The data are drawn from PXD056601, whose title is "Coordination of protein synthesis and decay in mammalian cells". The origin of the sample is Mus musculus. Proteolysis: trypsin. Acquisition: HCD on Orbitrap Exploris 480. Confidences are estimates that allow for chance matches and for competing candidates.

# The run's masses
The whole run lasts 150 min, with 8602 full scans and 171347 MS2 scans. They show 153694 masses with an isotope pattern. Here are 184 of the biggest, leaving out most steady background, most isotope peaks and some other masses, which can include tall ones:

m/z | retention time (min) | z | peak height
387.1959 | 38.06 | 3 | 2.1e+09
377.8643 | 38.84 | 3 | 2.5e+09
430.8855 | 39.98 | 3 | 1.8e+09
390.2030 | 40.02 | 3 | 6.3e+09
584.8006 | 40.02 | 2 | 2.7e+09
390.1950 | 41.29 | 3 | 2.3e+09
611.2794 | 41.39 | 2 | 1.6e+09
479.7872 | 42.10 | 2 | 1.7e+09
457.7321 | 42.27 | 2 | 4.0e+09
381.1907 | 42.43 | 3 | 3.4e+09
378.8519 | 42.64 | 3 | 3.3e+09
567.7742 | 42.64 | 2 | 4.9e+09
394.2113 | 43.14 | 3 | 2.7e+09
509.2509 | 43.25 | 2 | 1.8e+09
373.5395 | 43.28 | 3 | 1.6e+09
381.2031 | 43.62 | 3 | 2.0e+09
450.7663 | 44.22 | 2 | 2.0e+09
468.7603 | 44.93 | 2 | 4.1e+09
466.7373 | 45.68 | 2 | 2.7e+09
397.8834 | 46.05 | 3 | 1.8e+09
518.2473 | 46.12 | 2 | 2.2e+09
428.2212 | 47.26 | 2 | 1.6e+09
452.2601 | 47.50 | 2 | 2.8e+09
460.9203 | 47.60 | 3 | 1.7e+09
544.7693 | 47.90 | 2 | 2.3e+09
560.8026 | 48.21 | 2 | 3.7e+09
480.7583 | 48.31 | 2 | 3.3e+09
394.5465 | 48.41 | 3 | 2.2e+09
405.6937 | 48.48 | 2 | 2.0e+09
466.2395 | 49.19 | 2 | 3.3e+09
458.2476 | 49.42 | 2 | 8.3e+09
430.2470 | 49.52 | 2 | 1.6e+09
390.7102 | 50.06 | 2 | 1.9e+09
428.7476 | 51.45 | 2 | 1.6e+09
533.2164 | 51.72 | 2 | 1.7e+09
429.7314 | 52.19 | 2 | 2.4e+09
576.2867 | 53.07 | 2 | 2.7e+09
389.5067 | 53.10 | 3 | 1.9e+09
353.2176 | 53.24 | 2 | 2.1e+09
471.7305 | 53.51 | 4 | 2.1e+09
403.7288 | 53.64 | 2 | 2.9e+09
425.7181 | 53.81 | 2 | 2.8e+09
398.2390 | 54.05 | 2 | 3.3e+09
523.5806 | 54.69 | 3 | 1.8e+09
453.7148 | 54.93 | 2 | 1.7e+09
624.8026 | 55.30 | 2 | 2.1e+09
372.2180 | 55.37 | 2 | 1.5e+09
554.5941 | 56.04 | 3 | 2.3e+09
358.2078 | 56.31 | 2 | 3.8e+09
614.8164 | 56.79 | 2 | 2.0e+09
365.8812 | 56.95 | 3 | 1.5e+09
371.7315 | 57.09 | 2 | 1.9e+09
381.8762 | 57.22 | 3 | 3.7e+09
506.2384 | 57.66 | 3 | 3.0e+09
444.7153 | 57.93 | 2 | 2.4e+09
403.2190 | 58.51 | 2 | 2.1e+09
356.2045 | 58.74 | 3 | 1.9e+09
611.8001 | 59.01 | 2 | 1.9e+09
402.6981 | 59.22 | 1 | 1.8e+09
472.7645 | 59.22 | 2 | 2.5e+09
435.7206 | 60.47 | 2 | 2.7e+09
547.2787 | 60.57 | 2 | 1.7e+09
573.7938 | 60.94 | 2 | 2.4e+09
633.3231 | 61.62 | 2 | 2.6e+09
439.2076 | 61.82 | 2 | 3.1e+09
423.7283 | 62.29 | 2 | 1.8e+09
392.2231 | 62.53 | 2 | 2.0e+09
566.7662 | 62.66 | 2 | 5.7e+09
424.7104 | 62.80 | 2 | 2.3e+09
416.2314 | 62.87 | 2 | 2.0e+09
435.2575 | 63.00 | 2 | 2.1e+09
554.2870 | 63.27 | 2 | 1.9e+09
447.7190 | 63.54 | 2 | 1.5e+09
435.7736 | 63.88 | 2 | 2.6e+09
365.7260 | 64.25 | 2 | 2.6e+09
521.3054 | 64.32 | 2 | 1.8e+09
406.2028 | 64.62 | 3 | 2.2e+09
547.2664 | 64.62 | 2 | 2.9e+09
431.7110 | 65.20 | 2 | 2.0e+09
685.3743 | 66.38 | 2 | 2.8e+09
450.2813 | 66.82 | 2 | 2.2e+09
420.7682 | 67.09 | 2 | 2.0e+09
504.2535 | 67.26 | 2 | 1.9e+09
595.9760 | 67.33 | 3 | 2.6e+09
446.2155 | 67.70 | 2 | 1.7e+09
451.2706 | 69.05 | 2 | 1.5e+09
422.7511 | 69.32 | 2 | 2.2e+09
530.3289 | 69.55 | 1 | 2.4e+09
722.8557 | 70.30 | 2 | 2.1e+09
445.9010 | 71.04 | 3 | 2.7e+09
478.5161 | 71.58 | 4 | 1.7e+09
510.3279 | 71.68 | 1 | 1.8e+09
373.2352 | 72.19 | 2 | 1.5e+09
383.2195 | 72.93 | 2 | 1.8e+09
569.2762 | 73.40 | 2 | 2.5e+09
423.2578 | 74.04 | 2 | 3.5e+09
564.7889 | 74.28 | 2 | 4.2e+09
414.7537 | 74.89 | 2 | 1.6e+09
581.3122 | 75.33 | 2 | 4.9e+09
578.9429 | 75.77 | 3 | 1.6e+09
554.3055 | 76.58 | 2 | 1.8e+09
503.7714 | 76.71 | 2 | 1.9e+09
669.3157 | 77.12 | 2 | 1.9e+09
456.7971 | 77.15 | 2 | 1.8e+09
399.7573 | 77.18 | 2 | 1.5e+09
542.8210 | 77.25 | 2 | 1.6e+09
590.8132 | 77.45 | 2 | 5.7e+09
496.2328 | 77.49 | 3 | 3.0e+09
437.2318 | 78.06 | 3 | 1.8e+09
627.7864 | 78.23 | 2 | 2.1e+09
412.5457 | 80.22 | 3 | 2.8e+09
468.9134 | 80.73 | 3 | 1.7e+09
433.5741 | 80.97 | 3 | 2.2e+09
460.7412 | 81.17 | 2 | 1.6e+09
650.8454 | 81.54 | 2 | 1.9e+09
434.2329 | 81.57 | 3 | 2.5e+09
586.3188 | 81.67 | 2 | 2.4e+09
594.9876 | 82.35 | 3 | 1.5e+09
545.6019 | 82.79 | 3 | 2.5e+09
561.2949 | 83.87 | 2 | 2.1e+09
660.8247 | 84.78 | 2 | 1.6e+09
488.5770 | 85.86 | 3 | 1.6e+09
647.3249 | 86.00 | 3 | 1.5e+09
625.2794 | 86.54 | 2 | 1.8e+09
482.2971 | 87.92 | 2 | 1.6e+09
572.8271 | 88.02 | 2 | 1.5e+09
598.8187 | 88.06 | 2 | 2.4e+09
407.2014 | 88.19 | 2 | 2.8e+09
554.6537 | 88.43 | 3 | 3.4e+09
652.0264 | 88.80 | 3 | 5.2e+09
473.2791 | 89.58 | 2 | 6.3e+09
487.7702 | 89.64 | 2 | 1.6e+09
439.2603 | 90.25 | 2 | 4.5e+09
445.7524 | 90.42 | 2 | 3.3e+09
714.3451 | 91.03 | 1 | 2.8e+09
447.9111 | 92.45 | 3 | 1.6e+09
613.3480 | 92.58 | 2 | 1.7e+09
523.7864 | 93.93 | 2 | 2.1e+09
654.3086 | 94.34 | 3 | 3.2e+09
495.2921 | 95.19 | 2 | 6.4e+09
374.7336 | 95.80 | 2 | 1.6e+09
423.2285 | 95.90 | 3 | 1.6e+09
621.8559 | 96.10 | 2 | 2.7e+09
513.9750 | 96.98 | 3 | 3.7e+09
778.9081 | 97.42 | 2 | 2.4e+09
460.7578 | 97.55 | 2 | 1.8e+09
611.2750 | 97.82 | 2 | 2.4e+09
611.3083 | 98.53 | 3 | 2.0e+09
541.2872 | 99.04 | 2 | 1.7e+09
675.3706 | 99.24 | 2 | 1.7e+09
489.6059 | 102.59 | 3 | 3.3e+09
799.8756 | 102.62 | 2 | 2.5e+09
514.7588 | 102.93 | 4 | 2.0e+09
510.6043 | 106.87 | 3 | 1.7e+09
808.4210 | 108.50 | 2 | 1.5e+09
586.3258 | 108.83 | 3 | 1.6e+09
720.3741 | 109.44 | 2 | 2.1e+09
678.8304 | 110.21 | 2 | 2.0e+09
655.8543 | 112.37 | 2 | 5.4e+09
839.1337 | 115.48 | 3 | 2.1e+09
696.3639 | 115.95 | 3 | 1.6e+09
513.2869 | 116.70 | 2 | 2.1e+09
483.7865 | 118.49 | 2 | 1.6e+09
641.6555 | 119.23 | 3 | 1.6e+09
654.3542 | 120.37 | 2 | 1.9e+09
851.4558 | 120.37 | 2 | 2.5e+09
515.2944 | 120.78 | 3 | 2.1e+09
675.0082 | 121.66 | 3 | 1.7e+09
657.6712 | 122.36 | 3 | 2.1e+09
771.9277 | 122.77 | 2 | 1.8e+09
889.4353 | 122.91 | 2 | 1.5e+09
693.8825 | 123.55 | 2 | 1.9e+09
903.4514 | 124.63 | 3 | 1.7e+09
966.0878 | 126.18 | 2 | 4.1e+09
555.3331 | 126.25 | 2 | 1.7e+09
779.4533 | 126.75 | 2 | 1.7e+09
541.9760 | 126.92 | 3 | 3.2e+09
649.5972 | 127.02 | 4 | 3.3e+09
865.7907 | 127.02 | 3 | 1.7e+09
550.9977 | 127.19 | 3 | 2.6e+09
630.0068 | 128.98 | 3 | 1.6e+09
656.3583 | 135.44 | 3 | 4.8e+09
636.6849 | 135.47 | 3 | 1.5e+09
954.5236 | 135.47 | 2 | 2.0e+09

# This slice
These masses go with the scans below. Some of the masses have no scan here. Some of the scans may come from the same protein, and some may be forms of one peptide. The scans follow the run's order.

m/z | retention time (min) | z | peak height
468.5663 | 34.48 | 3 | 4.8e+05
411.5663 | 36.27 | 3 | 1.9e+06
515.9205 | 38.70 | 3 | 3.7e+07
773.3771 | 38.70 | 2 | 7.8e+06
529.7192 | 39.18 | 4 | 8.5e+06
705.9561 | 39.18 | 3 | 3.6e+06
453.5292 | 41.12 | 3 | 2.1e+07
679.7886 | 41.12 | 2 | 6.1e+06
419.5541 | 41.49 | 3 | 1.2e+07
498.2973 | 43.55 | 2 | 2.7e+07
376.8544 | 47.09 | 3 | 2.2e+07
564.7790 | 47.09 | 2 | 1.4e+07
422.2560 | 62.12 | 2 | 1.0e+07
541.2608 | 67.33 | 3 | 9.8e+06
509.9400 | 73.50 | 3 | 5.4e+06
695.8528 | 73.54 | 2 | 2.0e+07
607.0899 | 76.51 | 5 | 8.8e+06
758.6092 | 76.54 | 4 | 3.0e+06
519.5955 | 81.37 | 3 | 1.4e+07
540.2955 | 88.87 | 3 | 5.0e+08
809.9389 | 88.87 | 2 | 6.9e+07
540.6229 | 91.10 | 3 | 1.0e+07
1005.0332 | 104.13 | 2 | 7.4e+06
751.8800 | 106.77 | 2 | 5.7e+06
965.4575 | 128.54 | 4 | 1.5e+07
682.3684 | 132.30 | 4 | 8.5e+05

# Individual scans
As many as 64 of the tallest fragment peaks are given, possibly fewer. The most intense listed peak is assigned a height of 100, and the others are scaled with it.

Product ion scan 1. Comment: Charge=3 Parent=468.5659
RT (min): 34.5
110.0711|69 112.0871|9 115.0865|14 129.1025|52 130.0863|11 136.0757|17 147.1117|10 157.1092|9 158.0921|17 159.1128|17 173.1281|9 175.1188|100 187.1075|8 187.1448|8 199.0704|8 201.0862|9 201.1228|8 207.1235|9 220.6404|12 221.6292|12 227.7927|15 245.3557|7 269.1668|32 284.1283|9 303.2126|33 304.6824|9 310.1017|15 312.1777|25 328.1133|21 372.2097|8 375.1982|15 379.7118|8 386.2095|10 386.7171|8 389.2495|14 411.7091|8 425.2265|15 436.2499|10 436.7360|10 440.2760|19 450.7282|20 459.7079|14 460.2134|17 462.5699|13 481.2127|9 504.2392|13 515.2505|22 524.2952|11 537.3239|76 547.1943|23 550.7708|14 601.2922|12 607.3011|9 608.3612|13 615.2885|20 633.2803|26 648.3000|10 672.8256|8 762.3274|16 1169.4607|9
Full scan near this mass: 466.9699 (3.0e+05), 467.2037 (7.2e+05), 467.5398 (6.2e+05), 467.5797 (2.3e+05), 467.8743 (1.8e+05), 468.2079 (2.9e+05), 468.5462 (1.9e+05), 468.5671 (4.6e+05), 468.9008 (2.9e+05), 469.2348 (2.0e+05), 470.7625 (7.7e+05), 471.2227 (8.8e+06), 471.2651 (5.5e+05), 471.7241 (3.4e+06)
First choice: RREVTEEEAER
How sure: 0.99
Protein: Centrosomal protein of 131 kDa (Cep131, Q62036)
Marked peaks: 112.0871 = immonium R-NH3, 157.1092 = b2++, 158.0921 = y1-NH3, 175.1188 = y1, 221.6292 = b3++, 375.1982 = y3, 386.2095 = b6++, 425.2265 = b3-NH3, 450.7282 = b7++, 462.5699 = prec-H2O+++, 504.2392 = y4, 515.2505 = b8++, 524.2952 = b4-NH3, 550.7708 = b9++, 615.2885 = b10++, 633.2803 = y5, 762.3274 = y6

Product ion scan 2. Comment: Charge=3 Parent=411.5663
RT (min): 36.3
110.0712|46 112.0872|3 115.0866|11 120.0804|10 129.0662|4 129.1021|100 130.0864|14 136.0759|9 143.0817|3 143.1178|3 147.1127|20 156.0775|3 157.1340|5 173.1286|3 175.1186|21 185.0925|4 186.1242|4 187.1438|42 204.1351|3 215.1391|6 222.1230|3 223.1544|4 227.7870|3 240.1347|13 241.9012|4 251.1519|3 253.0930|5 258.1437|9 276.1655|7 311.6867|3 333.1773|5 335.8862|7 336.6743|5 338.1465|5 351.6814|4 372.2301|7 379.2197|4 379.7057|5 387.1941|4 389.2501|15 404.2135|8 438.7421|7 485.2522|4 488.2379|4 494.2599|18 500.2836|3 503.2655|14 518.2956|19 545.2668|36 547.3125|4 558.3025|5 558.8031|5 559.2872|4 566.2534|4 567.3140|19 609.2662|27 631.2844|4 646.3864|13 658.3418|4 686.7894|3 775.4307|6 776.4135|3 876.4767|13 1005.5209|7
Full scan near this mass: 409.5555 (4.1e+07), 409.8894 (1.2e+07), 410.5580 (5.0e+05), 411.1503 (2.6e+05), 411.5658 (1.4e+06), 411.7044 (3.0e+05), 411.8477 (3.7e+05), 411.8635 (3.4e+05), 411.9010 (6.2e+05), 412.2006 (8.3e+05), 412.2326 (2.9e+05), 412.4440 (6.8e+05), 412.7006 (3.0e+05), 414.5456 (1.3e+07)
First choice: VKETEKELTR
How sure: 0.99
Protein: Centrosomal protein of 131 kDa (Cep131, Q62036)
Marked peaks: 112.0872 = immonium R-NH3, 175.1186 = y1, 186.1242 = y3-H2O++, 276.1655 = y2, 379.7057 = y6-NH3++, 389.2501 = y3, 438.7421 = y7++, 488.2379 = internal KETE, 494.2599 = y8-H2O++, 500.2836 = y4-H2O, 503.2655 = y8++, 518.2956 = y4, 558.3025 = y9-H2O++, 558.8031 = y9-NH3++, 567.3140 = y9++, 646.3864 = y5, 775.4307 = y6, 876.4767 = y7, 1005.5209 = y8

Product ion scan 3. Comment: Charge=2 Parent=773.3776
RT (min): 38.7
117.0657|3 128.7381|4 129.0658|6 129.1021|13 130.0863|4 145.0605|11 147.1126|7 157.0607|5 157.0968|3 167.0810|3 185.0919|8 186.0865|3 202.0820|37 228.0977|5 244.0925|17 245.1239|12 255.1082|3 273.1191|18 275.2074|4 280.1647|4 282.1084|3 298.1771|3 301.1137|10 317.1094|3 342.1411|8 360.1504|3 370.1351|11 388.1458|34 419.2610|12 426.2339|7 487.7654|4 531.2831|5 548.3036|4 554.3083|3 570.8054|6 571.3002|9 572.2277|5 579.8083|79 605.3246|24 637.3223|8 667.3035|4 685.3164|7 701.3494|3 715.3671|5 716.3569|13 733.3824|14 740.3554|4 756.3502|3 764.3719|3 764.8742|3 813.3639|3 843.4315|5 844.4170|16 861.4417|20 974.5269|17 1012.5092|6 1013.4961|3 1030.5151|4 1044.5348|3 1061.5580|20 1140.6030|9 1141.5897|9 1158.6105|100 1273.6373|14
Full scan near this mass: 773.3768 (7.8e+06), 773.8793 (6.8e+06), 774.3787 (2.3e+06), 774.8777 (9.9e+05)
First choice: SGGADPSLQQGEGSKK
How sure: 0.99
Protein: Signal recognition particle 19 kDa protein (Srp19, Q9D104)
Marked peaks: 117.0657 = a2, 129.0658 = internal GA, 129.1021 = y1-H2O, 130.0863 = y1-NH3, 145.0605 = b2, 147.1126 = y1, 157.0968 = internal PS-CO, 167.0810 = internal PS-H2O, 185.0919 = internal PS, 186.0865 = internal QG, 202.0820 = b3, 244.0925 = internal GAD, 245.1239 = a4, 255.1082 = b4-H2O, 273.1191 = b4, 275.2074 = y2, 280.1647 = internal PSL-H2O, 298.1771 = internal PSL, 301.1137 = internal GGAD, 360.1504 = a5, 370.1351 = b5-H2O, 388.1458 = b5, 419.2610 = y4, 426.2339 = internal PSLQ, 487.7654 = y9++, 531.2831 = y10++, 548.3036 = y5, 570.8054 = y11-H2O++, 571.3002 = y11-NH3++, 572.2277 = b7, 579.8083 = y11++, 605.3246 = y6, 637.3223 = y12++, 667.3035 = b8-H2O, 685.3164 = b8, 701.3494 = y14++, 715.3671 = y7-H2O, 716.3569 = y7-NH3, 733.3824 = y7, 764.3719 = prec-H2O++, 764.8742 = prec-H2O++ isotope, 843.4315 = y8-H2O, 844.4170 = y8-NH3, 861.4417 = y8, 974.5269 = y9, 1044.5348 = y10-NH3, 1061.5580 = y10, 1140.6030 = y11-H2O, 1141.5897 = y11-NH3, 1158.6105 = y11, 1273.6373 = y12

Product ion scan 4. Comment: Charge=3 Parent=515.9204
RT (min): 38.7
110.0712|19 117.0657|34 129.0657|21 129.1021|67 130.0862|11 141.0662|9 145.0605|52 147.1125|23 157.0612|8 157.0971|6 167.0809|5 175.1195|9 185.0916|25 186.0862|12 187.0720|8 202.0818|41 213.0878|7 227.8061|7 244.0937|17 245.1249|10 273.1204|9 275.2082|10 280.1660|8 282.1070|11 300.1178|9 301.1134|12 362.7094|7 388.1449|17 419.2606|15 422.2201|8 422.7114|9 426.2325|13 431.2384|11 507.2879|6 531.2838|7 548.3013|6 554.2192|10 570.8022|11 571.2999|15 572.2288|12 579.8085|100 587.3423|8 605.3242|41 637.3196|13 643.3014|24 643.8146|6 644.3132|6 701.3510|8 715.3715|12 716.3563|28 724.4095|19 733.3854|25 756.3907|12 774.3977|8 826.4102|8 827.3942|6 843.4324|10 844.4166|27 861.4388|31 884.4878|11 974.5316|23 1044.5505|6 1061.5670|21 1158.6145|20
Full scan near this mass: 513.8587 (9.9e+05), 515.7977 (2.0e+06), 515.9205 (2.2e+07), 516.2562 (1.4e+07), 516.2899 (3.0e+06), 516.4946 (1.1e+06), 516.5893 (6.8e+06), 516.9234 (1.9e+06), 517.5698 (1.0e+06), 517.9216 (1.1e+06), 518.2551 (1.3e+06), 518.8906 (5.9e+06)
The same neutral mass as scan 3, at another charge and at about the same time. Shared peaks include scan 3's y8, y9, y10, y10++, y11, y11++, y12++ and y14++.
First choice: SGGADPSLQQGEGSKK
How sure: 0.99
Protein: Signal recognition particle 19 kDa protein (Srp19, Q9D104)
Marked peaks: 117.0657 = a2, 129.0657 = internal GA, 129.1021 = y1-H2O, 130.0862 = y1-NH3, 145.0605 = b2, 147.1125 = y1, 157.0971 = internal PS-CO, 167.0809 = internal PS-H2O, 185.0916 = internal PS, 186.0862 = internal QG, 187.0720 = internal AD, 202.0818 = b3, 213.0878 = internal DP, 244.0937 = internal GAD, 245.1249 = a4, 273.1204 = b4, 275.2082 = y2, 282.1070 = internal DPS-H2O, 300.1178 = internal DPS, 301.1134 = internal GGAD, 388.1449 = b5, 419.2606 = y4, 422.2201 = y8-H2O++, 422.7114 = y8-NH3++, 426.2325 = internal PSLQ, 531.2838 = y10++, 548.3013 = y5, 554.2192 = b7-H2O, 570.8022 = y11-H2O++, 571.2999 = y11-NH3++, 572.2288 = b7, 579.8085 = y11++, 605.3242 = y6, 637.3196 = y12++, 701.3510 = y14++, 715.3715 = y7-H2O, 716.3563 = y7-NH3, 733.3854 = y7, 843.4324 = y8-H2O, 844.4166 = y8-NH3, 861.4388 = y8, 974.5316 = y9, 1061.5670 = y10, 1158.6145 = y11

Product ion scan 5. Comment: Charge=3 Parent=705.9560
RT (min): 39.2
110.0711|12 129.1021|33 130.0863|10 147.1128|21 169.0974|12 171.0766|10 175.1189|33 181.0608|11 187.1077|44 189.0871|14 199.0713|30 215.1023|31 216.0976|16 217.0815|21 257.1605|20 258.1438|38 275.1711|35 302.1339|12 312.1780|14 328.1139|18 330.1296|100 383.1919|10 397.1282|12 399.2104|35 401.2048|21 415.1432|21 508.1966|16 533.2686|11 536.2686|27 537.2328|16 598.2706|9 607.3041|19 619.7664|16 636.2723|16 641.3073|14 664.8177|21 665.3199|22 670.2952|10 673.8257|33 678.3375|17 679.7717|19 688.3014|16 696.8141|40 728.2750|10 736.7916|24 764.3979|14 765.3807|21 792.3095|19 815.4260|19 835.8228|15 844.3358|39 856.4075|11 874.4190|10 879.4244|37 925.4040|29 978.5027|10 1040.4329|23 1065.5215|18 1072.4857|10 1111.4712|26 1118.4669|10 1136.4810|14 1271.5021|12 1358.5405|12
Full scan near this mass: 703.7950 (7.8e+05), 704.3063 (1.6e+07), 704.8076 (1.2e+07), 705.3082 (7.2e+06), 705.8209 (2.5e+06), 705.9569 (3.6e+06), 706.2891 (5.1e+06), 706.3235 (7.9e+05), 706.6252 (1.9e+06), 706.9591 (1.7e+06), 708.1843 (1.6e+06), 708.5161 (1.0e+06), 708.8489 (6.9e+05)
First choice: VDDVSQNSC[+57.0215]ADC[+57.0215]SAAHSHR
How sure: 0.99
Protein: Tyrosine-protein phosphatase non-receptor type 12 (Ptpn12, P35831)
Marked peaks: 110.0711 = immonium H, 175.1189 = y1, 187.1077 = a2, 215.1023 = b2, 216.0976 = internal SQ, 302.1339 = a3, 312.1780 = y2, 330.1296 = b3, 383.1919 = y7++, 399.2104 = y3, 536.2686 = y4, 607.3041 = y5, 678.3375 = y6, 679.7717 = y12++, 728.2750 = y13-NH3++, 736.7916 = y13++, 765.3807 = y7, 792.3095 = y14-NH3++, 835.8228 = y15-NH3++, 844.3358 = y15++, 925.4040 = y8, 1040.4329 = y9, 1111.4712 = y10, 1271.5021 = y11, 1358.5405 = y12
Likely co-fragmented peptide: ESESVDKVM[+15.9949]DQK/2 at m/z 705.83, with 147.1128 = y1, 217.0815 = b2, 275.1711 = y2, 537.2328 = y4, 764.3979 = y6, 874.4190 = b8, 879.4244 = y7, 1065.5215 = y9, 1136.4810 = b10

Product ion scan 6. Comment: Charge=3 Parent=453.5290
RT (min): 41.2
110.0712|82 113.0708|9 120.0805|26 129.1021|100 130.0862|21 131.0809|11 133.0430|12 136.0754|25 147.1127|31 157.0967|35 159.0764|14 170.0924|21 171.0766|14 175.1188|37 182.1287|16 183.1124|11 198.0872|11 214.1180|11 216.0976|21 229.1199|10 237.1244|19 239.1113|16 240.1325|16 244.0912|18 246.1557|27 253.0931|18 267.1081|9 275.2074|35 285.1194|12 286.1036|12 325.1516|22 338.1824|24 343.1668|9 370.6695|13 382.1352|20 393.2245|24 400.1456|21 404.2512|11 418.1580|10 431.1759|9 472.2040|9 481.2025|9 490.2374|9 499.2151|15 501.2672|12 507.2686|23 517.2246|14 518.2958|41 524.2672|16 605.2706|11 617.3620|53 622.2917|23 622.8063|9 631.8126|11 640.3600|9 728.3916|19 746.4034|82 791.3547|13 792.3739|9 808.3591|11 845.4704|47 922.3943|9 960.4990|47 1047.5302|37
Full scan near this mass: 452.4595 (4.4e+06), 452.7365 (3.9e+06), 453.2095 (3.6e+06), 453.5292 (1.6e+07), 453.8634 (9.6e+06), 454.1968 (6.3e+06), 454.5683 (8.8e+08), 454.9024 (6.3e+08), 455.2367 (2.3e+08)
First choice: SPDHNGEDNFAR
How sure: 0.99
Protein: Tyrosine-protein phosphatase non-receptor type 12 (Ptpn12, P35831)
Marked peaks: 110.0712 = immonium H, 120.0805 = immonium F, 157.0967 = a2, 175.1188 = y1, 246.1557 = y2, 267.1081 = b5-H2O++, 393.2245 = y3, 490.2374 = y4-NH3, 507.2686 = y4, 605.2706 = y5-NH3, 622.2917 = y5, 808.3591 = y7, 922.3943 = y8

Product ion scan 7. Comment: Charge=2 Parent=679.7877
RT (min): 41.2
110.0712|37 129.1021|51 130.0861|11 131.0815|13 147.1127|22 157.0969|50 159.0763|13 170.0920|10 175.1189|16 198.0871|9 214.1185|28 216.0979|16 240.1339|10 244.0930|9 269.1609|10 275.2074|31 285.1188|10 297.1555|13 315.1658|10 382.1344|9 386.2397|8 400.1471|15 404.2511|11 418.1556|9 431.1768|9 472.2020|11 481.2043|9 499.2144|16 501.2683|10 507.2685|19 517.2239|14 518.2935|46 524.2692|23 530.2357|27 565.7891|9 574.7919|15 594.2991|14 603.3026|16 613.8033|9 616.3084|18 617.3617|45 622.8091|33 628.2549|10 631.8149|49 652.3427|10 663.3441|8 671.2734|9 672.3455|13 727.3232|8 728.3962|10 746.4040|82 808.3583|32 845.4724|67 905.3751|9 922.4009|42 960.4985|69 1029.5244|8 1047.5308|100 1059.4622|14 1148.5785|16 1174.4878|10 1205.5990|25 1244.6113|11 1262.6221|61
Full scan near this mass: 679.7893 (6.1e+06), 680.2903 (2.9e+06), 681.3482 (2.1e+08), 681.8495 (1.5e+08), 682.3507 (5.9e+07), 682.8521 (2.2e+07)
The same neutral mass as scan 6, in a different charge state and at about the same time. The peaks in common include that scan's y1, y4, y7 and y8.
First choice: SPDHNGEDNFAR
How sure: 0.99
Protein: Tyrosine-protein phosphatase non-receptor type 12 (Ptpn12, P35831)
Marked peaks: 110.0712 = immonium H, 157.0969 = a2, 175.1189 = y1, 507.2685 = y4, 530.2357 = y9++, 671.2734 = prec-NH3++, 808.3583 = y7, 905.3751 = y8-NH3, 922.4009 = y8, 1059.4622 = y9, 1174.4878 = y10

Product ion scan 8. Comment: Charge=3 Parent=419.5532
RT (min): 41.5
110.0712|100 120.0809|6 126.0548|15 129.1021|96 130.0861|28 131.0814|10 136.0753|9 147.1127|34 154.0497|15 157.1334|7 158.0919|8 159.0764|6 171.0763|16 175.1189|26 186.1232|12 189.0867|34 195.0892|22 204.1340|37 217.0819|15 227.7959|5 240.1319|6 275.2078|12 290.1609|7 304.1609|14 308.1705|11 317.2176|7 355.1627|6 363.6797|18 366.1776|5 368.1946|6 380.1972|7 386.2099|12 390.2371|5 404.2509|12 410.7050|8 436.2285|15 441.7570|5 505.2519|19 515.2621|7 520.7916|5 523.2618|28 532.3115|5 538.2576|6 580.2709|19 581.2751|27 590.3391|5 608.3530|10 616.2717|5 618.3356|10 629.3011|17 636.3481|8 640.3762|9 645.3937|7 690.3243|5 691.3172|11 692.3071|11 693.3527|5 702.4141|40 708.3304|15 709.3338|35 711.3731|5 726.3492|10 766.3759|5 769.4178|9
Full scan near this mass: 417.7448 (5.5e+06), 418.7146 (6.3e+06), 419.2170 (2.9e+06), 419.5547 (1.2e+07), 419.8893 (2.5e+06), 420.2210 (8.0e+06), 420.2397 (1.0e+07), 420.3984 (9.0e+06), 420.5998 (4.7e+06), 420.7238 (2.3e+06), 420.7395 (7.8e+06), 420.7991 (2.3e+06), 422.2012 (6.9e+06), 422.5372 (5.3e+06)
First choice: SESAIEHIDKK
How sure: 0.99
Protein: Tyrosine-protein phosphatase non-receptor type 12 (Ptpn12, P35831)
Marked peaks: 110.0712 = immonium H, 129.1021 = y1-H2O, 130.0861 = y1-NH3, 147.1127 = y1, 189.0867 = a2, 217.0819 = b2, 275.2078 = y2, 366.1776 = internal HID, 390.2371 = y3, 441.7570 = y7++, 520.7916 = y9++, 640.3762 = y5, 769.4178 = y6
Likely co-fragmented peptide: HGLQSLGK/2 at m/z 420.24, with 195.0892 = b2, 204.1340 = y2, 308.1705 = b3, 317.2176 = y3, 404.2509 = y4, 436.2285 = b4, 523.2618 = b5, 532.3115 = y5, 636.3481 = b6, 645.3937 = y6, 702.4141 = y7

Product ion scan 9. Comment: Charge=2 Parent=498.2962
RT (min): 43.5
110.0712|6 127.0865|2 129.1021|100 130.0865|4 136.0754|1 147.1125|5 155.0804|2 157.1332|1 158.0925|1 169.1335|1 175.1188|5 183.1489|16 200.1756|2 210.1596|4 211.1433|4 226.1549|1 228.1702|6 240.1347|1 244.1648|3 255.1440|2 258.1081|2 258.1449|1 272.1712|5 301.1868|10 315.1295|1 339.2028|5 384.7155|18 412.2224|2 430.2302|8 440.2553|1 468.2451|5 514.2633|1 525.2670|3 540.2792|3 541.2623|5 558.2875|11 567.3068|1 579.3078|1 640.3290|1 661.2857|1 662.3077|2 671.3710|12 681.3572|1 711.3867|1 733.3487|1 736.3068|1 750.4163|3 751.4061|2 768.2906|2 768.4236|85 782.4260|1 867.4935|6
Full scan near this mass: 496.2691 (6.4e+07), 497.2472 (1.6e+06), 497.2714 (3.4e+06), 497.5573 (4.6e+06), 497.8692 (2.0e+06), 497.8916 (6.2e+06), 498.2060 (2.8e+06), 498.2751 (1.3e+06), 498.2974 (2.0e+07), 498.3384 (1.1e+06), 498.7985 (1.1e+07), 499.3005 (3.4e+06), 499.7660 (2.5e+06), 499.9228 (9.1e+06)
First choice: KVPLQEGPK
How sure: 0.99
Protein: Tyrosine-protein phosphatase non-receptor type 12 (Ptpn12, P35831)
Marked peaks: 127.0865 = internal GP-CO, 129.1021 = y1-H2O, 130.0865 = y1-NH3, 147.1125 = y1, 155.0804 = internal GP, 200.1756 = a2, 210.1596 = b2-H2O, 211.1433 = b2-NH3, 226.1549 = y2-H2O, 228.1702 = b2, 244.1648 = y2, 258.1081 = internal QE, 301.1868 = y3, 315.1295 = internal QEG, 339.2028 = b6-H2O++, 384.7155 = y7++, 412.2224 = y4-H2O, 430.2302 = y4, 468.2451 = internal PLQE, 525.2670 = internal PLQEG, 540.2792 = y5-H2O, 541.2623 = y5-NH3, 558.2875 = y5, 671.3710 = y6, 750.4163 = y7-H2O, 768.4236 = y7, 867.4935 = y8

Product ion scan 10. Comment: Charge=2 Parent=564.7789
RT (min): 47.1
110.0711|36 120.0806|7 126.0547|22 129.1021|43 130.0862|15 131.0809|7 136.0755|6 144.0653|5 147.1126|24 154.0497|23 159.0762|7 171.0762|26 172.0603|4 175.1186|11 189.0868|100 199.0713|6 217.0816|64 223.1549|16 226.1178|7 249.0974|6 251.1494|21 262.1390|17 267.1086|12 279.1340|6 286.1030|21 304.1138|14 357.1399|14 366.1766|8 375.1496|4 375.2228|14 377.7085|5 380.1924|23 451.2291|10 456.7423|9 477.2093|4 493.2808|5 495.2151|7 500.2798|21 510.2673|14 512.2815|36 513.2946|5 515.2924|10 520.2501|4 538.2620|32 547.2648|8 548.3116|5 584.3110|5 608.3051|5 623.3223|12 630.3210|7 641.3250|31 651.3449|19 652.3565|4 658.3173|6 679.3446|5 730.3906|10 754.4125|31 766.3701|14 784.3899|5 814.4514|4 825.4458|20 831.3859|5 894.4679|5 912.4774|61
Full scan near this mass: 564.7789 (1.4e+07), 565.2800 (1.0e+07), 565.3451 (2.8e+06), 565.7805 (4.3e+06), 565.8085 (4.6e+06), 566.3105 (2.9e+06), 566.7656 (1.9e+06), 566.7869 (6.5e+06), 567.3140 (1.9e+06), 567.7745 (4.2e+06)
Against scan 8, this peptide measures about 128.09 Da lighter. Recurring here: scan 8's b2 and y1. Moved by the same mass, divided by the ion's charge: that scan's y3 to 262.1390 (y2 here), y5 to 512.2815 (y4 here), y6 to 641.3250 (y5 here), y7++ to 377.7085 (y6++ here), y9++ to 456.7423 (y8++ here).
First choice: SESAIEHIDK
How sure: 0.99
Protein: Tyrosine-protein phosphatase non-receptor type 12 (Ptpn12, P35831)
Marked peaks: 110.0711 = immonium H, 129.1021 = y1-H2O, 130.0862 = y1-NH3, 131.0809 = internal SA-CO, 147.1126 = y1, 159.0762 = internal SA, 189.0868 = a2, 199.0713 = b2-H2O, 217.0816 = b2, 223.1549 = internal HI-CO, 249.0974 = internal EH-H2O, 251.1494 = internal HI, 262.1390 = y2, 267.1086 = internal EH, 286.1030 = b3-H2O, 304.1138 = b3, 357.1399 = b4-H2O, 366.1766 = internal HID, 375.1496 = b4, 375.2228 = y3, 377.7085 = y6++, 380.1924 = internal IEH, 451.2291 = internal AIEH, 456.7423 = y8++, 495.2151 = internal EHID, 512.2815 = y4, 641.3250 = y5, 754.4125 = y6, 825.4458 = y7, 894.4679 = y8-H2O, 912.4774 = y8

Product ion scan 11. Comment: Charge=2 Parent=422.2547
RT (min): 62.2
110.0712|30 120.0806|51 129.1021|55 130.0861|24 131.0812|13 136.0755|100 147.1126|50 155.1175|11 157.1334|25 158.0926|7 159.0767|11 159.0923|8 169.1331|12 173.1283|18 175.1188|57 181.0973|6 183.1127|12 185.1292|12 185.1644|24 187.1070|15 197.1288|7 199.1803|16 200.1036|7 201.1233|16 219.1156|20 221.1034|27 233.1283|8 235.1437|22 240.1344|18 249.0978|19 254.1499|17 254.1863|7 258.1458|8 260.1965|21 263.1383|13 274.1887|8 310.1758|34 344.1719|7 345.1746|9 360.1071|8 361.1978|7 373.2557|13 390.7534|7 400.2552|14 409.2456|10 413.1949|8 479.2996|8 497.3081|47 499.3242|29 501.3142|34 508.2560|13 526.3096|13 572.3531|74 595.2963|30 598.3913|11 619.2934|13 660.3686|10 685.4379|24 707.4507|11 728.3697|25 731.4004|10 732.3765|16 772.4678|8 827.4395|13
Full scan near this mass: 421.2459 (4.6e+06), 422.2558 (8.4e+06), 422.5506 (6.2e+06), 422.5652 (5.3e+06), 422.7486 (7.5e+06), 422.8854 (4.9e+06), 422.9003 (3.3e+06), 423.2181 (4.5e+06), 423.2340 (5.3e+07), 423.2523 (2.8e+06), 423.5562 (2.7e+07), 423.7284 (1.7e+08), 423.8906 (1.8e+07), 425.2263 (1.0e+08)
First choice: ASLAQVVR
How sure: 0.99
Protein: Centrosomal protein of 131 kDa (Cep131, Q62036)
Marked peaks: 131.0812 = a2, 158.0926 = y1-NH3, 159.0767 = b2, 175.1188 = y1, 254.1499 = b3-H2O, 274.1887 = y2, 373.2557 = y3, 501.3142 = y4, 572.3531 = y5, 685.4379 = y6, 772.4678 = y7

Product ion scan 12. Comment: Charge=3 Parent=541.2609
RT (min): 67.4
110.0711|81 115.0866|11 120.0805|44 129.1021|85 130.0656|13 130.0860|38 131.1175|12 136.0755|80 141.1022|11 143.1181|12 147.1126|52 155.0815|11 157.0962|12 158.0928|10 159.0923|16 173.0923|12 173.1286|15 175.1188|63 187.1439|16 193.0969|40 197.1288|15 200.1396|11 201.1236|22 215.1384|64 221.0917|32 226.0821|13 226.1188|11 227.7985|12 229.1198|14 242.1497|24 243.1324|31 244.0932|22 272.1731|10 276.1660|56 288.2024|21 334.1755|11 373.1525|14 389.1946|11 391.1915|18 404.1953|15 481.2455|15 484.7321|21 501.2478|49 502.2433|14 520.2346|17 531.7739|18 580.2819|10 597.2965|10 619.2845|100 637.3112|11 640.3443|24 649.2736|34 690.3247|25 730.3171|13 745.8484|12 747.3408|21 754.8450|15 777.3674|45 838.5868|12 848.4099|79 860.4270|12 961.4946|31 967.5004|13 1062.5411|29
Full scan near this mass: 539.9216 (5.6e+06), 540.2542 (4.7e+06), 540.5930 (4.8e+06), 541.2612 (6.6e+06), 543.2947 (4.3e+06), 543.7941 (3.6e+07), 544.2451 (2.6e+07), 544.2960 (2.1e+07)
First choice: LEADMTLAKEESER
How sure: 0.99
Protein: Centrosomal protein of 131 kDa (Cep131, Q62036)
Marked peaks: 158.0928 = y1-NH3, 175.1188 = y1, 215.1384 = a2, 243.1324 = b2, 389.1946 = y6++, 391.1915 = y3, 481.2455 = y8++, 520.2346 = y4, 531.7739 = y9++, 597.2965 = y10++, 649.2736 = y5, 690.3247 = y12++, 745.8484 = y13-H2O++, 754.8450 = y13++, 777.3674 = y6, 848.4099 = y7, 961.4946 = y8, 1062.5411 = y9
Likely co-fragmented peptide: GYLQPMDTR/2 at m/z 540.76, with 221.0917 = b2, 276.1660 = y2, 334.1755 = b3, 619.2845 = y5, 747.3408 = y6, 860.4270 = y7

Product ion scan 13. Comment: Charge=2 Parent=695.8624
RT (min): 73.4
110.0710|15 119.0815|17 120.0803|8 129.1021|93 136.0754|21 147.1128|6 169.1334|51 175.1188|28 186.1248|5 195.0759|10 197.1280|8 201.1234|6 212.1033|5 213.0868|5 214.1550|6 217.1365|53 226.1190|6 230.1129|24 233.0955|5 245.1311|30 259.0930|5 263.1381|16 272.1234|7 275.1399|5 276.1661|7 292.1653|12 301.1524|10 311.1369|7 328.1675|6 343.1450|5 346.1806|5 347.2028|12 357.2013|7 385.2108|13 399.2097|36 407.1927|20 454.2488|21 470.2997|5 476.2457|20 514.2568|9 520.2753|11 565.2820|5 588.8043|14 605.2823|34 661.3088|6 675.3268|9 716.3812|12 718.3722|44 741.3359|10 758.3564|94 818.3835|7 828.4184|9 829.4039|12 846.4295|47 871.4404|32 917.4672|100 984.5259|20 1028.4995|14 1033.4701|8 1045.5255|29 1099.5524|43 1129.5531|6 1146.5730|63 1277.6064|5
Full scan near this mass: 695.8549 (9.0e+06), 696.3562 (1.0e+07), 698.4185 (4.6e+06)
First choice: YKDILPFDHSR
How sure: 0.90
Protein: Tyrosine-protein phosphatase non-receptor type 12 (Ptpn12, P35831)
Marked peaks: 110.0710 = immonium H, 120.0803 = immonium F, 136.0754 = immonium Y, 175.1188 = y1, 275.1399 = b2-NH3, 292.1653 = b2, 399.2097 = y3, 407.1927 = b3, 470.2997 = internal KDIL, 520.2753 = b4, 565.2820 = b9++, 661.3088 = y5, 741.3359 = y6-NH3, 758.3564 = y6, 871.4404 = y7, 984.5259 = y8, 1099.5524 = y9

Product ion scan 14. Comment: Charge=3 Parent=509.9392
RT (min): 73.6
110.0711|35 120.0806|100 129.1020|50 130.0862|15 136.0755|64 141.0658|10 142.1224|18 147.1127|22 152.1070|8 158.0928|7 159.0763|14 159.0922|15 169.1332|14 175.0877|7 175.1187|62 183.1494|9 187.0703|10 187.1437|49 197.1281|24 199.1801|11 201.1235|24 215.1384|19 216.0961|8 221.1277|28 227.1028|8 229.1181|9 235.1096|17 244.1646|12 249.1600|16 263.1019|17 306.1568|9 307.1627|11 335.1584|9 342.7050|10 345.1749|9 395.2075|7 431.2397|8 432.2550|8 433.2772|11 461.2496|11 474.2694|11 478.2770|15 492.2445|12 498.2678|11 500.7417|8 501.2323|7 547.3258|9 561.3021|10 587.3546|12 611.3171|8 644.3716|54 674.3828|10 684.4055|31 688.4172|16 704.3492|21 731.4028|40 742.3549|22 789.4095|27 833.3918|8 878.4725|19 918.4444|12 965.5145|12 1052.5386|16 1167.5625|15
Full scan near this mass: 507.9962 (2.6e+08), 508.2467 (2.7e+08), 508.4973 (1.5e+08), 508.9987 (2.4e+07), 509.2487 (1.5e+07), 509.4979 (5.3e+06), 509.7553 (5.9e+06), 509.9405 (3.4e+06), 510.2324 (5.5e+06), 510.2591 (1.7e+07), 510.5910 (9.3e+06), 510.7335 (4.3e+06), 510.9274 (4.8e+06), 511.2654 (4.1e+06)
First choice: LLEEEPEPLPHPK
How sure: 0.90
Protein: Centrosomal protein of 131 kDa (Cep131, Q62036)
Marked peaks: 110.0711 = immonium H, 129.1020 = y1-H2O, 130.0862 = y1-NH3, 147.1127 = y1, 199.1801 = a2, 244.1646 = y2, 461.2496 = y4-NH3, 478.2770 = y4, 688.4172 = y6
Likely co-fragmented peptide: LTFDSSFSPNTGKK/3 at m/z 510.26, with 215.1384 = b2, 433.2772 = y4, 644.3716 = y6, 731.4028 = y7, 878.4725 = y8, 1052.5386 = y10, 1167.5625 = y11

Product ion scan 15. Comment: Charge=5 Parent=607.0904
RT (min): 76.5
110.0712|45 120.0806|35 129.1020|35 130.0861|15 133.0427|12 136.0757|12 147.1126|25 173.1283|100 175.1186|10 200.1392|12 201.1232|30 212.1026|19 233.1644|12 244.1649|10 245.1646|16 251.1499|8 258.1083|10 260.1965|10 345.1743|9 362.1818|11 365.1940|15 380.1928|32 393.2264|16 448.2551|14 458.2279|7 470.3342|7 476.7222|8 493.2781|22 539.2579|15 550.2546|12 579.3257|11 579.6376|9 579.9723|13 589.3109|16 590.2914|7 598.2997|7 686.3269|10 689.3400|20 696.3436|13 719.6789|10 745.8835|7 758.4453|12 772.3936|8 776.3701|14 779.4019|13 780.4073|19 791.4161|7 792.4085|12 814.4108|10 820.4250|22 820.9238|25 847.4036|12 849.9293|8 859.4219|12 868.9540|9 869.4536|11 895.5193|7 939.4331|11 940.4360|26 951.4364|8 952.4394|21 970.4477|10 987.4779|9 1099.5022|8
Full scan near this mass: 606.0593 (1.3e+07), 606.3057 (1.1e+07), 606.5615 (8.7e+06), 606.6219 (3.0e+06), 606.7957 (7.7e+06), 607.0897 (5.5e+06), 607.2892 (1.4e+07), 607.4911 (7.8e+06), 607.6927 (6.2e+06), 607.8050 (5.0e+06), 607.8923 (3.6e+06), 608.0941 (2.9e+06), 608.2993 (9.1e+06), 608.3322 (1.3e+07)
First choice: TVSSTPNSTAEEEAHDLTEHHNSSPLLK
How sure: 0.90
Protein: Tyrosine-protein phosphatase non-receptor type 12 (Ptpn12, P35831)
Marked peaks: 110.0712 = immonium H, 129.1020 = y1-H2O, 130.0861 = y1-NH3, 147.1126 = y1, 173.1283 = a2, 201.1232 = b2, 260.1965 = y2, 448.2551 = y8++, 458.2279 = b5-H2O, 470.3342 = y4, 719.6789 = y19+++, 745.8835 = y13++, 758.4453 = y7, 814.4108 = y14++, 849.9293 = y15++

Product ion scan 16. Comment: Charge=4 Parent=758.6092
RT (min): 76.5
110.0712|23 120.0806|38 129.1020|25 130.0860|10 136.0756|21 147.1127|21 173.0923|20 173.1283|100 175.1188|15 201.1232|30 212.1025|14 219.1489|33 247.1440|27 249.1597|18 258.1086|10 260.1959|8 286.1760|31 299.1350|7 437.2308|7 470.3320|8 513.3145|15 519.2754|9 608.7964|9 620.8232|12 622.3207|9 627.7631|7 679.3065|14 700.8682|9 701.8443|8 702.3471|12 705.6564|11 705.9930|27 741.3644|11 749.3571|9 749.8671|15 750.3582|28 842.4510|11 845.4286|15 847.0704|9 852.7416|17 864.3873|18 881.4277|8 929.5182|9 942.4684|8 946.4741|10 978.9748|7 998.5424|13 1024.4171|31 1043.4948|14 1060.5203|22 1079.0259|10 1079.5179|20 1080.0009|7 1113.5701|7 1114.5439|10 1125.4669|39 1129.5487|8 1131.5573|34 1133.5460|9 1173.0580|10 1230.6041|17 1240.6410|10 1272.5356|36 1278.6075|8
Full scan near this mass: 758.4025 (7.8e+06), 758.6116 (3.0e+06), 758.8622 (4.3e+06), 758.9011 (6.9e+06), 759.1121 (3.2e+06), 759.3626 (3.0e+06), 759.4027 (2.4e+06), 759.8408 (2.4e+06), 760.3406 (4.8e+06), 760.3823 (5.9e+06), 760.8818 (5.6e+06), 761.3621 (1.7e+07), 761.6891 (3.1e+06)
The same neutral mass as scan 15, at another charge and at about the same time. Shared peaks include that scan's b2, y1, y2 and y4.
First choice: TVSSTPNSTAEEEAHDLTEHHNSSPLLK
How sure: 0.90
Protein: Tyrosine-protein phosphatase non-receptor type 12 (Ptpn12, P35831)
Marked peaks: 110.0712 = immonium H, 129.1020 = y1-H2O, 130.0860 = y1-NH3, 147.1127 = y1, 173.1283 = a2, 201.1232 = b2, 260.1959 = y2, 299.1350 = internal PNS, 470.3320 = y4, 852.7416 = y23+++, 978.9748 = y17++, 1043.4948 = y18++, 1079.0259 = y19++, 1079.5179 = y19++ isotope, 1129.5487 = y20++, 1173.0580 = y21++, 1272.5356 = b24-H2O++, 1278.6075 = y23++

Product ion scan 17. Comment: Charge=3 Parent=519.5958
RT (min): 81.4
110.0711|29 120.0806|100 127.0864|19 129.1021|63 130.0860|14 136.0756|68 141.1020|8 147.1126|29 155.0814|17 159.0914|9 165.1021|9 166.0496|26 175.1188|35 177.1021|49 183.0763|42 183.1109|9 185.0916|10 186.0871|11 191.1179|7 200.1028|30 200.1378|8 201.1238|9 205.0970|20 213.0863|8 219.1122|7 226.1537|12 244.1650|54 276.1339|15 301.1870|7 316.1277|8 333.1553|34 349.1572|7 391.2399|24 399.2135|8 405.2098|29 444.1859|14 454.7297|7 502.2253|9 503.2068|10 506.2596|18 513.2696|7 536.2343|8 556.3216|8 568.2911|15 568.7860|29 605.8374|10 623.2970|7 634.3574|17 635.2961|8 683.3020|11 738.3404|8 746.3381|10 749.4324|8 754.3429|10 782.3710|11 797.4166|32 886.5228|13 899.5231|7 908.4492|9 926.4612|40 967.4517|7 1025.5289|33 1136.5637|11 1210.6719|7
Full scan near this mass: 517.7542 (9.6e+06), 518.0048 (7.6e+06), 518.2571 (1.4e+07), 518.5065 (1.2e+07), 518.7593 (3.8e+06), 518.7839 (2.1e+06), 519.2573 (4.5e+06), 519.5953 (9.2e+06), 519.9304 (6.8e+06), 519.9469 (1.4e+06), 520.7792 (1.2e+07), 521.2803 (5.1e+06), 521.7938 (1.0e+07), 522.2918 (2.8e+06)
First choice: AQGFQVEYKDFPK
How sure: 0.99
Protein: Double-stranded RNA-binding protein Staufen homolog 1 (Stau1, Q9Z108)
Marked peaks: 120.0806 = immonium F, 129.1021 = y1-H2O, 130.0860 = y1-NH3, 136.0756 = immonium Y, 147.1126 = y1, 177.1021 = internal GF-CO, 183.0763 = b2-NH3, 186.0871 = internal QG, 200.1028 = b2, 205.0970 = internal GF, 226.1537 = y2-H2O, 244.1650 = y2, 276.1339 = internal FQ, 333.1553 = internal QGF, 399.2135 = y6++, 454.7297 = y7-H2O++, 506.2596 = y4, 513.2696 = y8++, 536.2343 = internal EYKD, 568.2911 = y9-H2O++, 568.7860 = y9-NH3++, 634.3574 = y5, 797.4166 = y6, 908.4492 = y7-H2O, 926.4612 = y7, 1025.5289 = y8, 1136.5637 = y9-NH3

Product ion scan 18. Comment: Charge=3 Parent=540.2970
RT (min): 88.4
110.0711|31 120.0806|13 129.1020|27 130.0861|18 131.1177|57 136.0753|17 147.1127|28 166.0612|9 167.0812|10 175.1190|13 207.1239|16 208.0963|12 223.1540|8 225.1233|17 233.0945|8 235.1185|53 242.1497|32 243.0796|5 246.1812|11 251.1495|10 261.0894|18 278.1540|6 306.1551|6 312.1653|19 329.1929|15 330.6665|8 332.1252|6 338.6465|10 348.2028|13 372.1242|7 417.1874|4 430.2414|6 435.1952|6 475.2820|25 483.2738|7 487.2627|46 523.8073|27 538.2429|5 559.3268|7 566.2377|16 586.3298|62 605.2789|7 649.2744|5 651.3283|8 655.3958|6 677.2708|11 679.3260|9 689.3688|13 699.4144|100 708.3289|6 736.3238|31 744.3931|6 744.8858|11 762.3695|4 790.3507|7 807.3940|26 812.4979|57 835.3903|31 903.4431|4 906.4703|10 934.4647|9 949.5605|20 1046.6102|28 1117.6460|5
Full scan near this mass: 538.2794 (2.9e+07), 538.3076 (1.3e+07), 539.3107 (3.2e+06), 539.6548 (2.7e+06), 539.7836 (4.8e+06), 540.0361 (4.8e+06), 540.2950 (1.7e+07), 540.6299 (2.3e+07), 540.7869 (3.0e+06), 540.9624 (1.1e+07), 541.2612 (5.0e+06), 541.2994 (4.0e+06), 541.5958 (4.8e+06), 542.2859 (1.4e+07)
First choice: LQMEAPHIIVGTPGR
How sure: 0.99
Protein: Eukaryotic initiation factor 4A-I (Eif4a1, P60843)
Marked peaks: 110.0711 = immonium H, 175.1190 = y1, 207.1239 = internal PH-CO, 223.1540 = internal HI-CO, 225.1233 = b2-NH3, 233.0945 = internal ME-CO, 235.1185 = internal PH, 242.1497 = b2, 243.0796 = internal ME-H2O, 251.1495 = internal HI, 261.0894 = internal ME, 306.1551 = internal APH, 312.1653 = y3-NH3, 329.1929 = y3, 332.1252 = internal MEA, 348.2028 = internal PHI, 430.2414 = y4, 435.1952 = internal EAPH, 475.2820 = y9++, 487.2627 = y5, 523.8073 = y10++, 559.3268 = y11++, 586.3298 = y6, 689.3688 = y13++, 699.4144 = y7, 744.3931 = y14-H2O++, 744.8858 = y14-NH3++, 790.3507 = b7-NH3, 812.4979 = y8, 903.4431 = b8-NH3, 949.5605 = y9, 1046.6102 = y10, 1117.6460 = y11

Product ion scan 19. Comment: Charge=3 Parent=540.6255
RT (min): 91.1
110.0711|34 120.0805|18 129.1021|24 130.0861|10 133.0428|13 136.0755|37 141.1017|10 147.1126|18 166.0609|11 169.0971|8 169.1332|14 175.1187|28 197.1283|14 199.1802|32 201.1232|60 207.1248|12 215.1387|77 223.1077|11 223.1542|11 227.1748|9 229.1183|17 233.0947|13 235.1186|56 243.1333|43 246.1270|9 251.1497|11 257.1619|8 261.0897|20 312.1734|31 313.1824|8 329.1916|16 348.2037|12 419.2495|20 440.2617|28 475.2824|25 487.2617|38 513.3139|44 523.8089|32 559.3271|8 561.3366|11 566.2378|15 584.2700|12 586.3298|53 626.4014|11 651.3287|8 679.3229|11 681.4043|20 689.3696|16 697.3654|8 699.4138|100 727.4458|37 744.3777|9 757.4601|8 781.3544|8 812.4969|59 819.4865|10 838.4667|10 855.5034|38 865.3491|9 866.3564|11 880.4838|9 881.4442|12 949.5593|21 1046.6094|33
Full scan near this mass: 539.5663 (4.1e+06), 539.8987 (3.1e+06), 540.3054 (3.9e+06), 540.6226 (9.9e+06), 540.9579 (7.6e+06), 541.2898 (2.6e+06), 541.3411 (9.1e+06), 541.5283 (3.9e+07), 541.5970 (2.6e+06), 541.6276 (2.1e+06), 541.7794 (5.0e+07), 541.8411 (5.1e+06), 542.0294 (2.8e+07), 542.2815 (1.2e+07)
Compared with scan 18, this peptide measures about 0.99 Da heavier. The peaks in common include that scan's y7, y8, y9, y9++, y10, y10++, y11++ and y13++. Shifted by that mass: scan 18's b2 to 243.1333.
First choice: LQ[+0.9840]MEAPHIIVGTPGR
How sure: 0.98
Protein: Eukaryotic initiation factor 4A-I (Eif4a1, P60843)
Marked peaks: 110.0711 = immonium H, 141.1017 = internal AP-CO, 169.0971 = internal AP, 175.1187 = y1, 199.1802 = internal II-CO, 207.1248 = internal PH-CO, 215.1387 = a2, 223.1542 = internal HI-CO, 227.1748 = internal II, 233.0947 = internal Q[+0.9840]M-CO, 235.1186 = internal PH, 243.1333 = b2, 251.1497 = internal HI, 261.0897 = internal Q[+0.9840]M, 329.1916 = y3, 348.2037 = internal PHI, 475.2824 = y9++, 487.2617 = y5, 523.8089 = y10++, 559.3271 = y11++, 586.3298 = y6, 681.4043 = y7-H2O, 689.3696 = y13++, 699.4138 = y7, 812.4969 = y8, 949.5593 = y9, 1046.6094 = y10

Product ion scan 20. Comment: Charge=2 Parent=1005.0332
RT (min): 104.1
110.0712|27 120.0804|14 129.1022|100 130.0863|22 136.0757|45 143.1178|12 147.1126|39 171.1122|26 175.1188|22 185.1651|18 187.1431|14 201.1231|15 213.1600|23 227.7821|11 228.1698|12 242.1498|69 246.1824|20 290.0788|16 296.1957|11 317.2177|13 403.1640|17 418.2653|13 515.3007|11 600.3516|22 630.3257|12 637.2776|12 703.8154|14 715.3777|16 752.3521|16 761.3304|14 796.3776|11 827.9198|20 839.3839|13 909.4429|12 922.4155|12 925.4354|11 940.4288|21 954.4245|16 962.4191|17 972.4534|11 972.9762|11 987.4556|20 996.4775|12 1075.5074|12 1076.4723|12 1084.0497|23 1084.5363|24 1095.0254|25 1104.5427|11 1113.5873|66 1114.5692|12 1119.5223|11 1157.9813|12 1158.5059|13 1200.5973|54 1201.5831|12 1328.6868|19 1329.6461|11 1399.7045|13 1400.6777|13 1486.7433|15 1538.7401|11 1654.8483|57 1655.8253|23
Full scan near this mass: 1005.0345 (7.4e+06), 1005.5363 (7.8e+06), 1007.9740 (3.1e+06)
First choice: GLALPASAQSPSTLDSALGPR
How sure: 0.99
Protein: Centrosomal protein of 131 kDa (Cep131, Q62036)
Marked peaks: 143.1178 = a2, 171.1122 = b2, 175.1188 = y1, 242.1498 = b3, 600.3516 = y6, 715.3777 = y7, 827.9198 = y17++, 1113.5873 = y11, 1328.6868 = y13, 1399.7045 = y14, 1486.7433 = y15, 1654.8483 = y17

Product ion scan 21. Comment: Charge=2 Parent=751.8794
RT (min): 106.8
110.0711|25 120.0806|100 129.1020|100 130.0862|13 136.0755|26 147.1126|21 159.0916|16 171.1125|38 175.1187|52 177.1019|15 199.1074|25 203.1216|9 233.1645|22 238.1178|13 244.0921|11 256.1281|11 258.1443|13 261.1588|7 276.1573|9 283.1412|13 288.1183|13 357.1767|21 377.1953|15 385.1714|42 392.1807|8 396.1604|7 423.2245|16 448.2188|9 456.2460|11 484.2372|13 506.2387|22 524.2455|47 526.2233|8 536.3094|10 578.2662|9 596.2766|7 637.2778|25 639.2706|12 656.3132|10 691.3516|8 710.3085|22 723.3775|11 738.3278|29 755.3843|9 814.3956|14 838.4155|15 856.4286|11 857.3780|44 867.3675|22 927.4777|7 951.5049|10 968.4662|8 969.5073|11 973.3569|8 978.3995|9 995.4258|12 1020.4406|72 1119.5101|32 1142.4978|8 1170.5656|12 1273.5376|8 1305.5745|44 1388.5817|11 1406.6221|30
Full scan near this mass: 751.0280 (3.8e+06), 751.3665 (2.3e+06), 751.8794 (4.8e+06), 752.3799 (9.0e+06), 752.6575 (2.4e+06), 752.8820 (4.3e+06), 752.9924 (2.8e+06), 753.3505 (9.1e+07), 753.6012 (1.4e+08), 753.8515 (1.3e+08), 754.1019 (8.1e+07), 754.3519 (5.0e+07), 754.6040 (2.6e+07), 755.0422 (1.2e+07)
First choice: GFKDQIYDIFQ[+0.9840]K
How sure: 0.98
Protein: Eukaryotic initiation factor 4A-I (Eif4a1, P60843)
Marked peaks: 120.0806 = immonium F, 129.1020 = y1-H2O, 130.0862 = y1-NH3, 136.0755 = immonium Y, 147.1126 = y1, 177.1019 = a2, 258.1443 = y2-H2O, 276.1573 = y2, 357.1767 = internal DQI, 392.1807 = internal IYD, 423.2245 = y3, 448.2188 = b4, 484.2372 = b8++, 536.3094 = y4, 723.3775 = y11++, 814.3956 = y6, 927.4777 = y7, 1170.5656 = y9

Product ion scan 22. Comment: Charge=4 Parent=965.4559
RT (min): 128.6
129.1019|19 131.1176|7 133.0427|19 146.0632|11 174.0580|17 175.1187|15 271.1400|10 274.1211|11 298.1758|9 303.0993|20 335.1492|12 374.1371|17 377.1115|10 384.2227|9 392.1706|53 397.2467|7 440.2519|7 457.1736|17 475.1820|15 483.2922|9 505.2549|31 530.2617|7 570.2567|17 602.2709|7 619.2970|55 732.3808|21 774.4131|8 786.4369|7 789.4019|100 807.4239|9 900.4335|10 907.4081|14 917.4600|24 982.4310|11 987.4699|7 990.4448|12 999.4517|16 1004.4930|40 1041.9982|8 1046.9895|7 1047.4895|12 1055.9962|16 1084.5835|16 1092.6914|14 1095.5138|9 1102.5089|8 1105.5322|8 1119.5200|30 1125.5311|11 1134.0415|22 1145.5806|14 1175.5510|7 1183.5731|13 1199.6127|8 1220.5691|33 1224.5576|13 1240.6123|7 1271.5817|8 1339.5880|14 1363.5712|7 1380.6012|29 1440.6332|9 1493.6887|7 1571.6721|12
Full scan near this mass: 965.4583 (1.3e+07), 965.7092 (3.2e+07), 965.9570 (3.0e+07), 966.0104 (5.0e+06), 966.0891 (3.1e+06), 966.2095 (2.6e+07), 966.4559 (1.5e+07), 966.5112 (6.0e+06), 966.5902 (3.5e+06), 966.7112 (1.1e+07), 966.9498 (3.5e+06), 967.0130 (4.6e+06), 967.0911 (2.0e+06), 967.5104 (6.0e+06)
First choice: [+42.0106]-MEATLEQHLEDTMKNPSIVGVLC[+57.0215]TDSQGLNLGC[+57.0215]R
How sure: 0.99
Protein: Ragulator complex protein LAMTOR5 (Lamtor5, Q9D1L9)
Marked peaks: 133.0427 = immonium C(cam), 146.0632 = a1, 174.0580 = b1, 175.1187 = y1, 274.1211 = internal LC[+57.0215], 298.1758 = internal PSI, 303.0993 = b2, 335.1492 = y2, 374.1371 = b3, 377.1115 = internal C[+57.0215]TD, 392.1706 = y3, 397.2467 = internal PSIV, 457.1736 = b4-H2O, 475.1820 = b4, 505.2549 = y4, 570.2567 = b5-H2O, 602.2709 = y5-NH3, 619.2970 = y5, 732.3808 = y6, 789.4019 = y7, 900.4335 = y8-NH3, 907.4081 = b15++, 917.4600 = y8, 982.4310 = b8, 987.4699 = y9-NH3, 990.4448 = b17-H2O++, 999.4517 = b17++, 1004.4930 = y9, 1046.9895 = b18-H2O++, 1047.4895 = b18-NH3++, 1055.9962 = b18++, 1095.5138 = b9, 1105.5322 = b19++, 1119.5200 = y10, 1125.5311 = b20-NH3++, 1134.0415 = b20++, 1175.5510 = b32+++, 1183.5731 = b21++, 1220.5691 = y11, 1224.5576 = b10, 1339.5880 = b11, 1363.5712 = y12-NH3, 1380.6012 = y12, 1440.6332 = b12, 1493.6887 = y13, 1571.6721 = b13
Likely co-fragmented peptide: AQALVQYLEEPLTQVAAS/2 at m/z 966.02, with 271.1400 = b3, 384.2227 = b4, 483.2922 = b5, 774.4131 = b7, 786.4369 = y8, 1145.5806 = b10

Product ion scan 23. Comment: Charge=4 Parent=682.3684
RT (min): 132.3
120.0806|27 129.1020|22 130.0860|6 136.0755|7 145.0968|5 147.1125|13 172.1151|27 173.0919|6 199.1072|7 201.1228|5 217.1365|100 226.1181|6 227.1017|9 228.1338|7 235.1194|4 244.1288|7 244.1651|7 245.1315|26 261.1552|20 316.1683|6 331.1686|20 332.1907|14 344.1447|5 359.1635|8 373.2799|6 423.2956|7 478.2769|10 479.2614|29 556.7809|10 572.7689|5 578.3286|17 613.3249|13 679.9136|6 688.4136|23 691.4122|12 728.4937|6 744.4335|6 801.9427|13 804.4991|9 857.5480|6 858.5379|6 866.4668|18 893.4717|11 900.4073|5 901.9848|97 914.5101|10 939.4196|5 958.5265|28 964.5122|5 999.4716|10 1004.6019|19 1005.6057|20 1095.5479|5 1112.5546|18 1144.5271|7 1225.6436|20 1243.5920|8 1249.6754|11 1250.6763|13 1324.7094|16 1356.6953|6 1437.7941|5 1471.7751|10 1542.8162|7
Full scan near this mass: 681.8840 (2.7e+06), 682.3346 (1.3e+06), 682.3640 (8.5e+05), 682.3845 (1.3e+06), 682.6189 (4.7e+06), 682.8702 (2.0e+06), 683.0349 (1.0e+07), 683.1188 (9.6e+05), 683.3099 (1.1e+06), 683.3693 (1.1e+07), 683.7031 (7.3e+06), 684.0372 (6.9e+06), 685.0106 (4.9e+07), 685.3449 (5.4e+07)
Compared with scan 14, the neutral mass is about 1198.65 Da heavier. The peaks in common include scan 14's y1, y2, y4 and y6.
First choice: ATLDDLLDTLKLLEEEPEPLPHPK
How sure: 0.90
Protein: Centrosomal protein of 131 kDa (Cep131, Q62036)
Marked peaks: 129.1020 = y1-H2O, 130.0860 = y1-NH3, 145.0968 = a2, 147.1125 = y1, 173.0919 = b2, 244.1651 = y2, 478.2769 = y4, 688.4136 = y6, 914.5101 = y8
Likely co-fragmented peptide: MLAEDELRDAVLLVFANK/3 at m/z 683.03, with 245.1315 = b2, 261.1552 = y2, 316.1683 = b3, 332.1907 = y3, 479.2614 = y4, 578.3286 = y5, 691.4122 = y6, 804.4991 = y7, 1144.5271 = b10, 1243.5920 = b11

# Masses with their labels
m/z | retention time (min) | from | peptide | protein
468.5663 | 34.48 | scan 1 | RREVTEEEAER | Cep131
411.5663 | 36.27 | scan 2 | VKETEKELTR | Cep131
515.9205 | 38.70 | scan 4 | SGGADPSLQQGEGSKK | Srp19
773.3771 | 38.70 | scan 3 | SGGADPSLQQGEGSKK | Srp19
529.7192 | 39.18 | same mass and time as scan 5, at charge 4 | VDDVSQNSC[+57.0215]ADC[+57.0215]SAAHSHR | Ptpn12
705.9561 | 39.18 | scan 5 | VDDVSQNSC[+57.0215]ADC[+57.0215]SAAHSHR | Ptpn12
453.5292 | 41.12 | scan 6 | SPDHNGEDNFAR | Ptpn12
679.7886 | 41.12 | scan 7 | SPDHNGEDNFAR | Ptpn12
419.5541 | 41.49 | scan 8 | SESAIEHIDKK | Ptpn12
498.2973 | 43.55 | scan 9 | KVPLQEGPK | Ptpn12
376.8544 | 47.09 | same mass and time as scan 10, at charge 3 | SESAIEHIDK | Ptpn12
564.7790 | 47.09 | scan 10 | SESAIEHIDK | Ptpn12
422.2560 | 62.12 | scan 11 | ASLAQVVR | Cep131
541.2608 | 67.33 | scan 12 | LEADMTLAKEESER | Cep131
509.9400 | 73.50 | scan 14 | LLEEEPEPLPHPK | Cep131
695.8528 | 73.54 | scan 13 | YKDILPFDHSR | Ptpn12
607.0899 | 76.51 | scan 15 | TVSSTPNSTAEEEAHDLTEHHNSSPLLK | Ptpn12
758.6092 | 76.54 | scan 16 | TVSSTPNSTAEEEAHDLTEHHNSSPLLK | Ptpn12
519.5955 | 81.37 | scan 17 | AQGFQVEYKDFPK | Stau1
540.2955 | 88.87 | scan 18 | LQMEAPHIIVGTPGR | Eif4a1
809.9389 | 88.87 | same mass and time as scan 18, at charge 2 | LQMEAPHIIVGTPGR | Eif4a1
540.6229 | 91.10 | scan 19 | LQ[+0.9840]MEAPHIIVGTPGR | Eif4a1
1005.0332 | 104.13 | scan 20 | GLALPASAQSPSTLDSALGPR | Cep131
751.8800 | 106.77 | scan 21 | GFKDQIYDIFQ[+0.9840]K | Eif4a1
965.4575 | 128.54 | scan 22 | [+42.0106]-MEATLEQHLEDTMKNPSIVGVLC[+57.0215]TDSQGLNLGC[+57.0215]R | Lamtor5
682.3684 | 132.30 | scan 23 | ATLDDLLDTLKLLEEEPEPLPHPK | Cep131

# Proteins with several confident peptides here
- Scans 1, 2, 11, 12, 14, 20 and 23: 7 peptides of Centrosomal protein of 131 kDa (Cep131, Q62036). These scans cover residues 135-155, 247-257, 440-463, 582-591, 884-897 and 971-978 of its 1060 residues.
- Scans 5, 6, 7, 8, 9, 10, 13, 15 and 16: 7 peptides of Tyrosine-protein phosphatase non-receptor type 12 (Ptpn12, P35831). These scans cover residues 19-30, 64-74, 418-428, 439-447, 487-505 and 565-592 of its 775 residues.
- Scans 18, 19 and 21: 2 peptides of Eukaryotic initiation factor 4A-I (Eif4a1, P60843). These scans cover residues 147-161 and 191-202 of its 406 residues.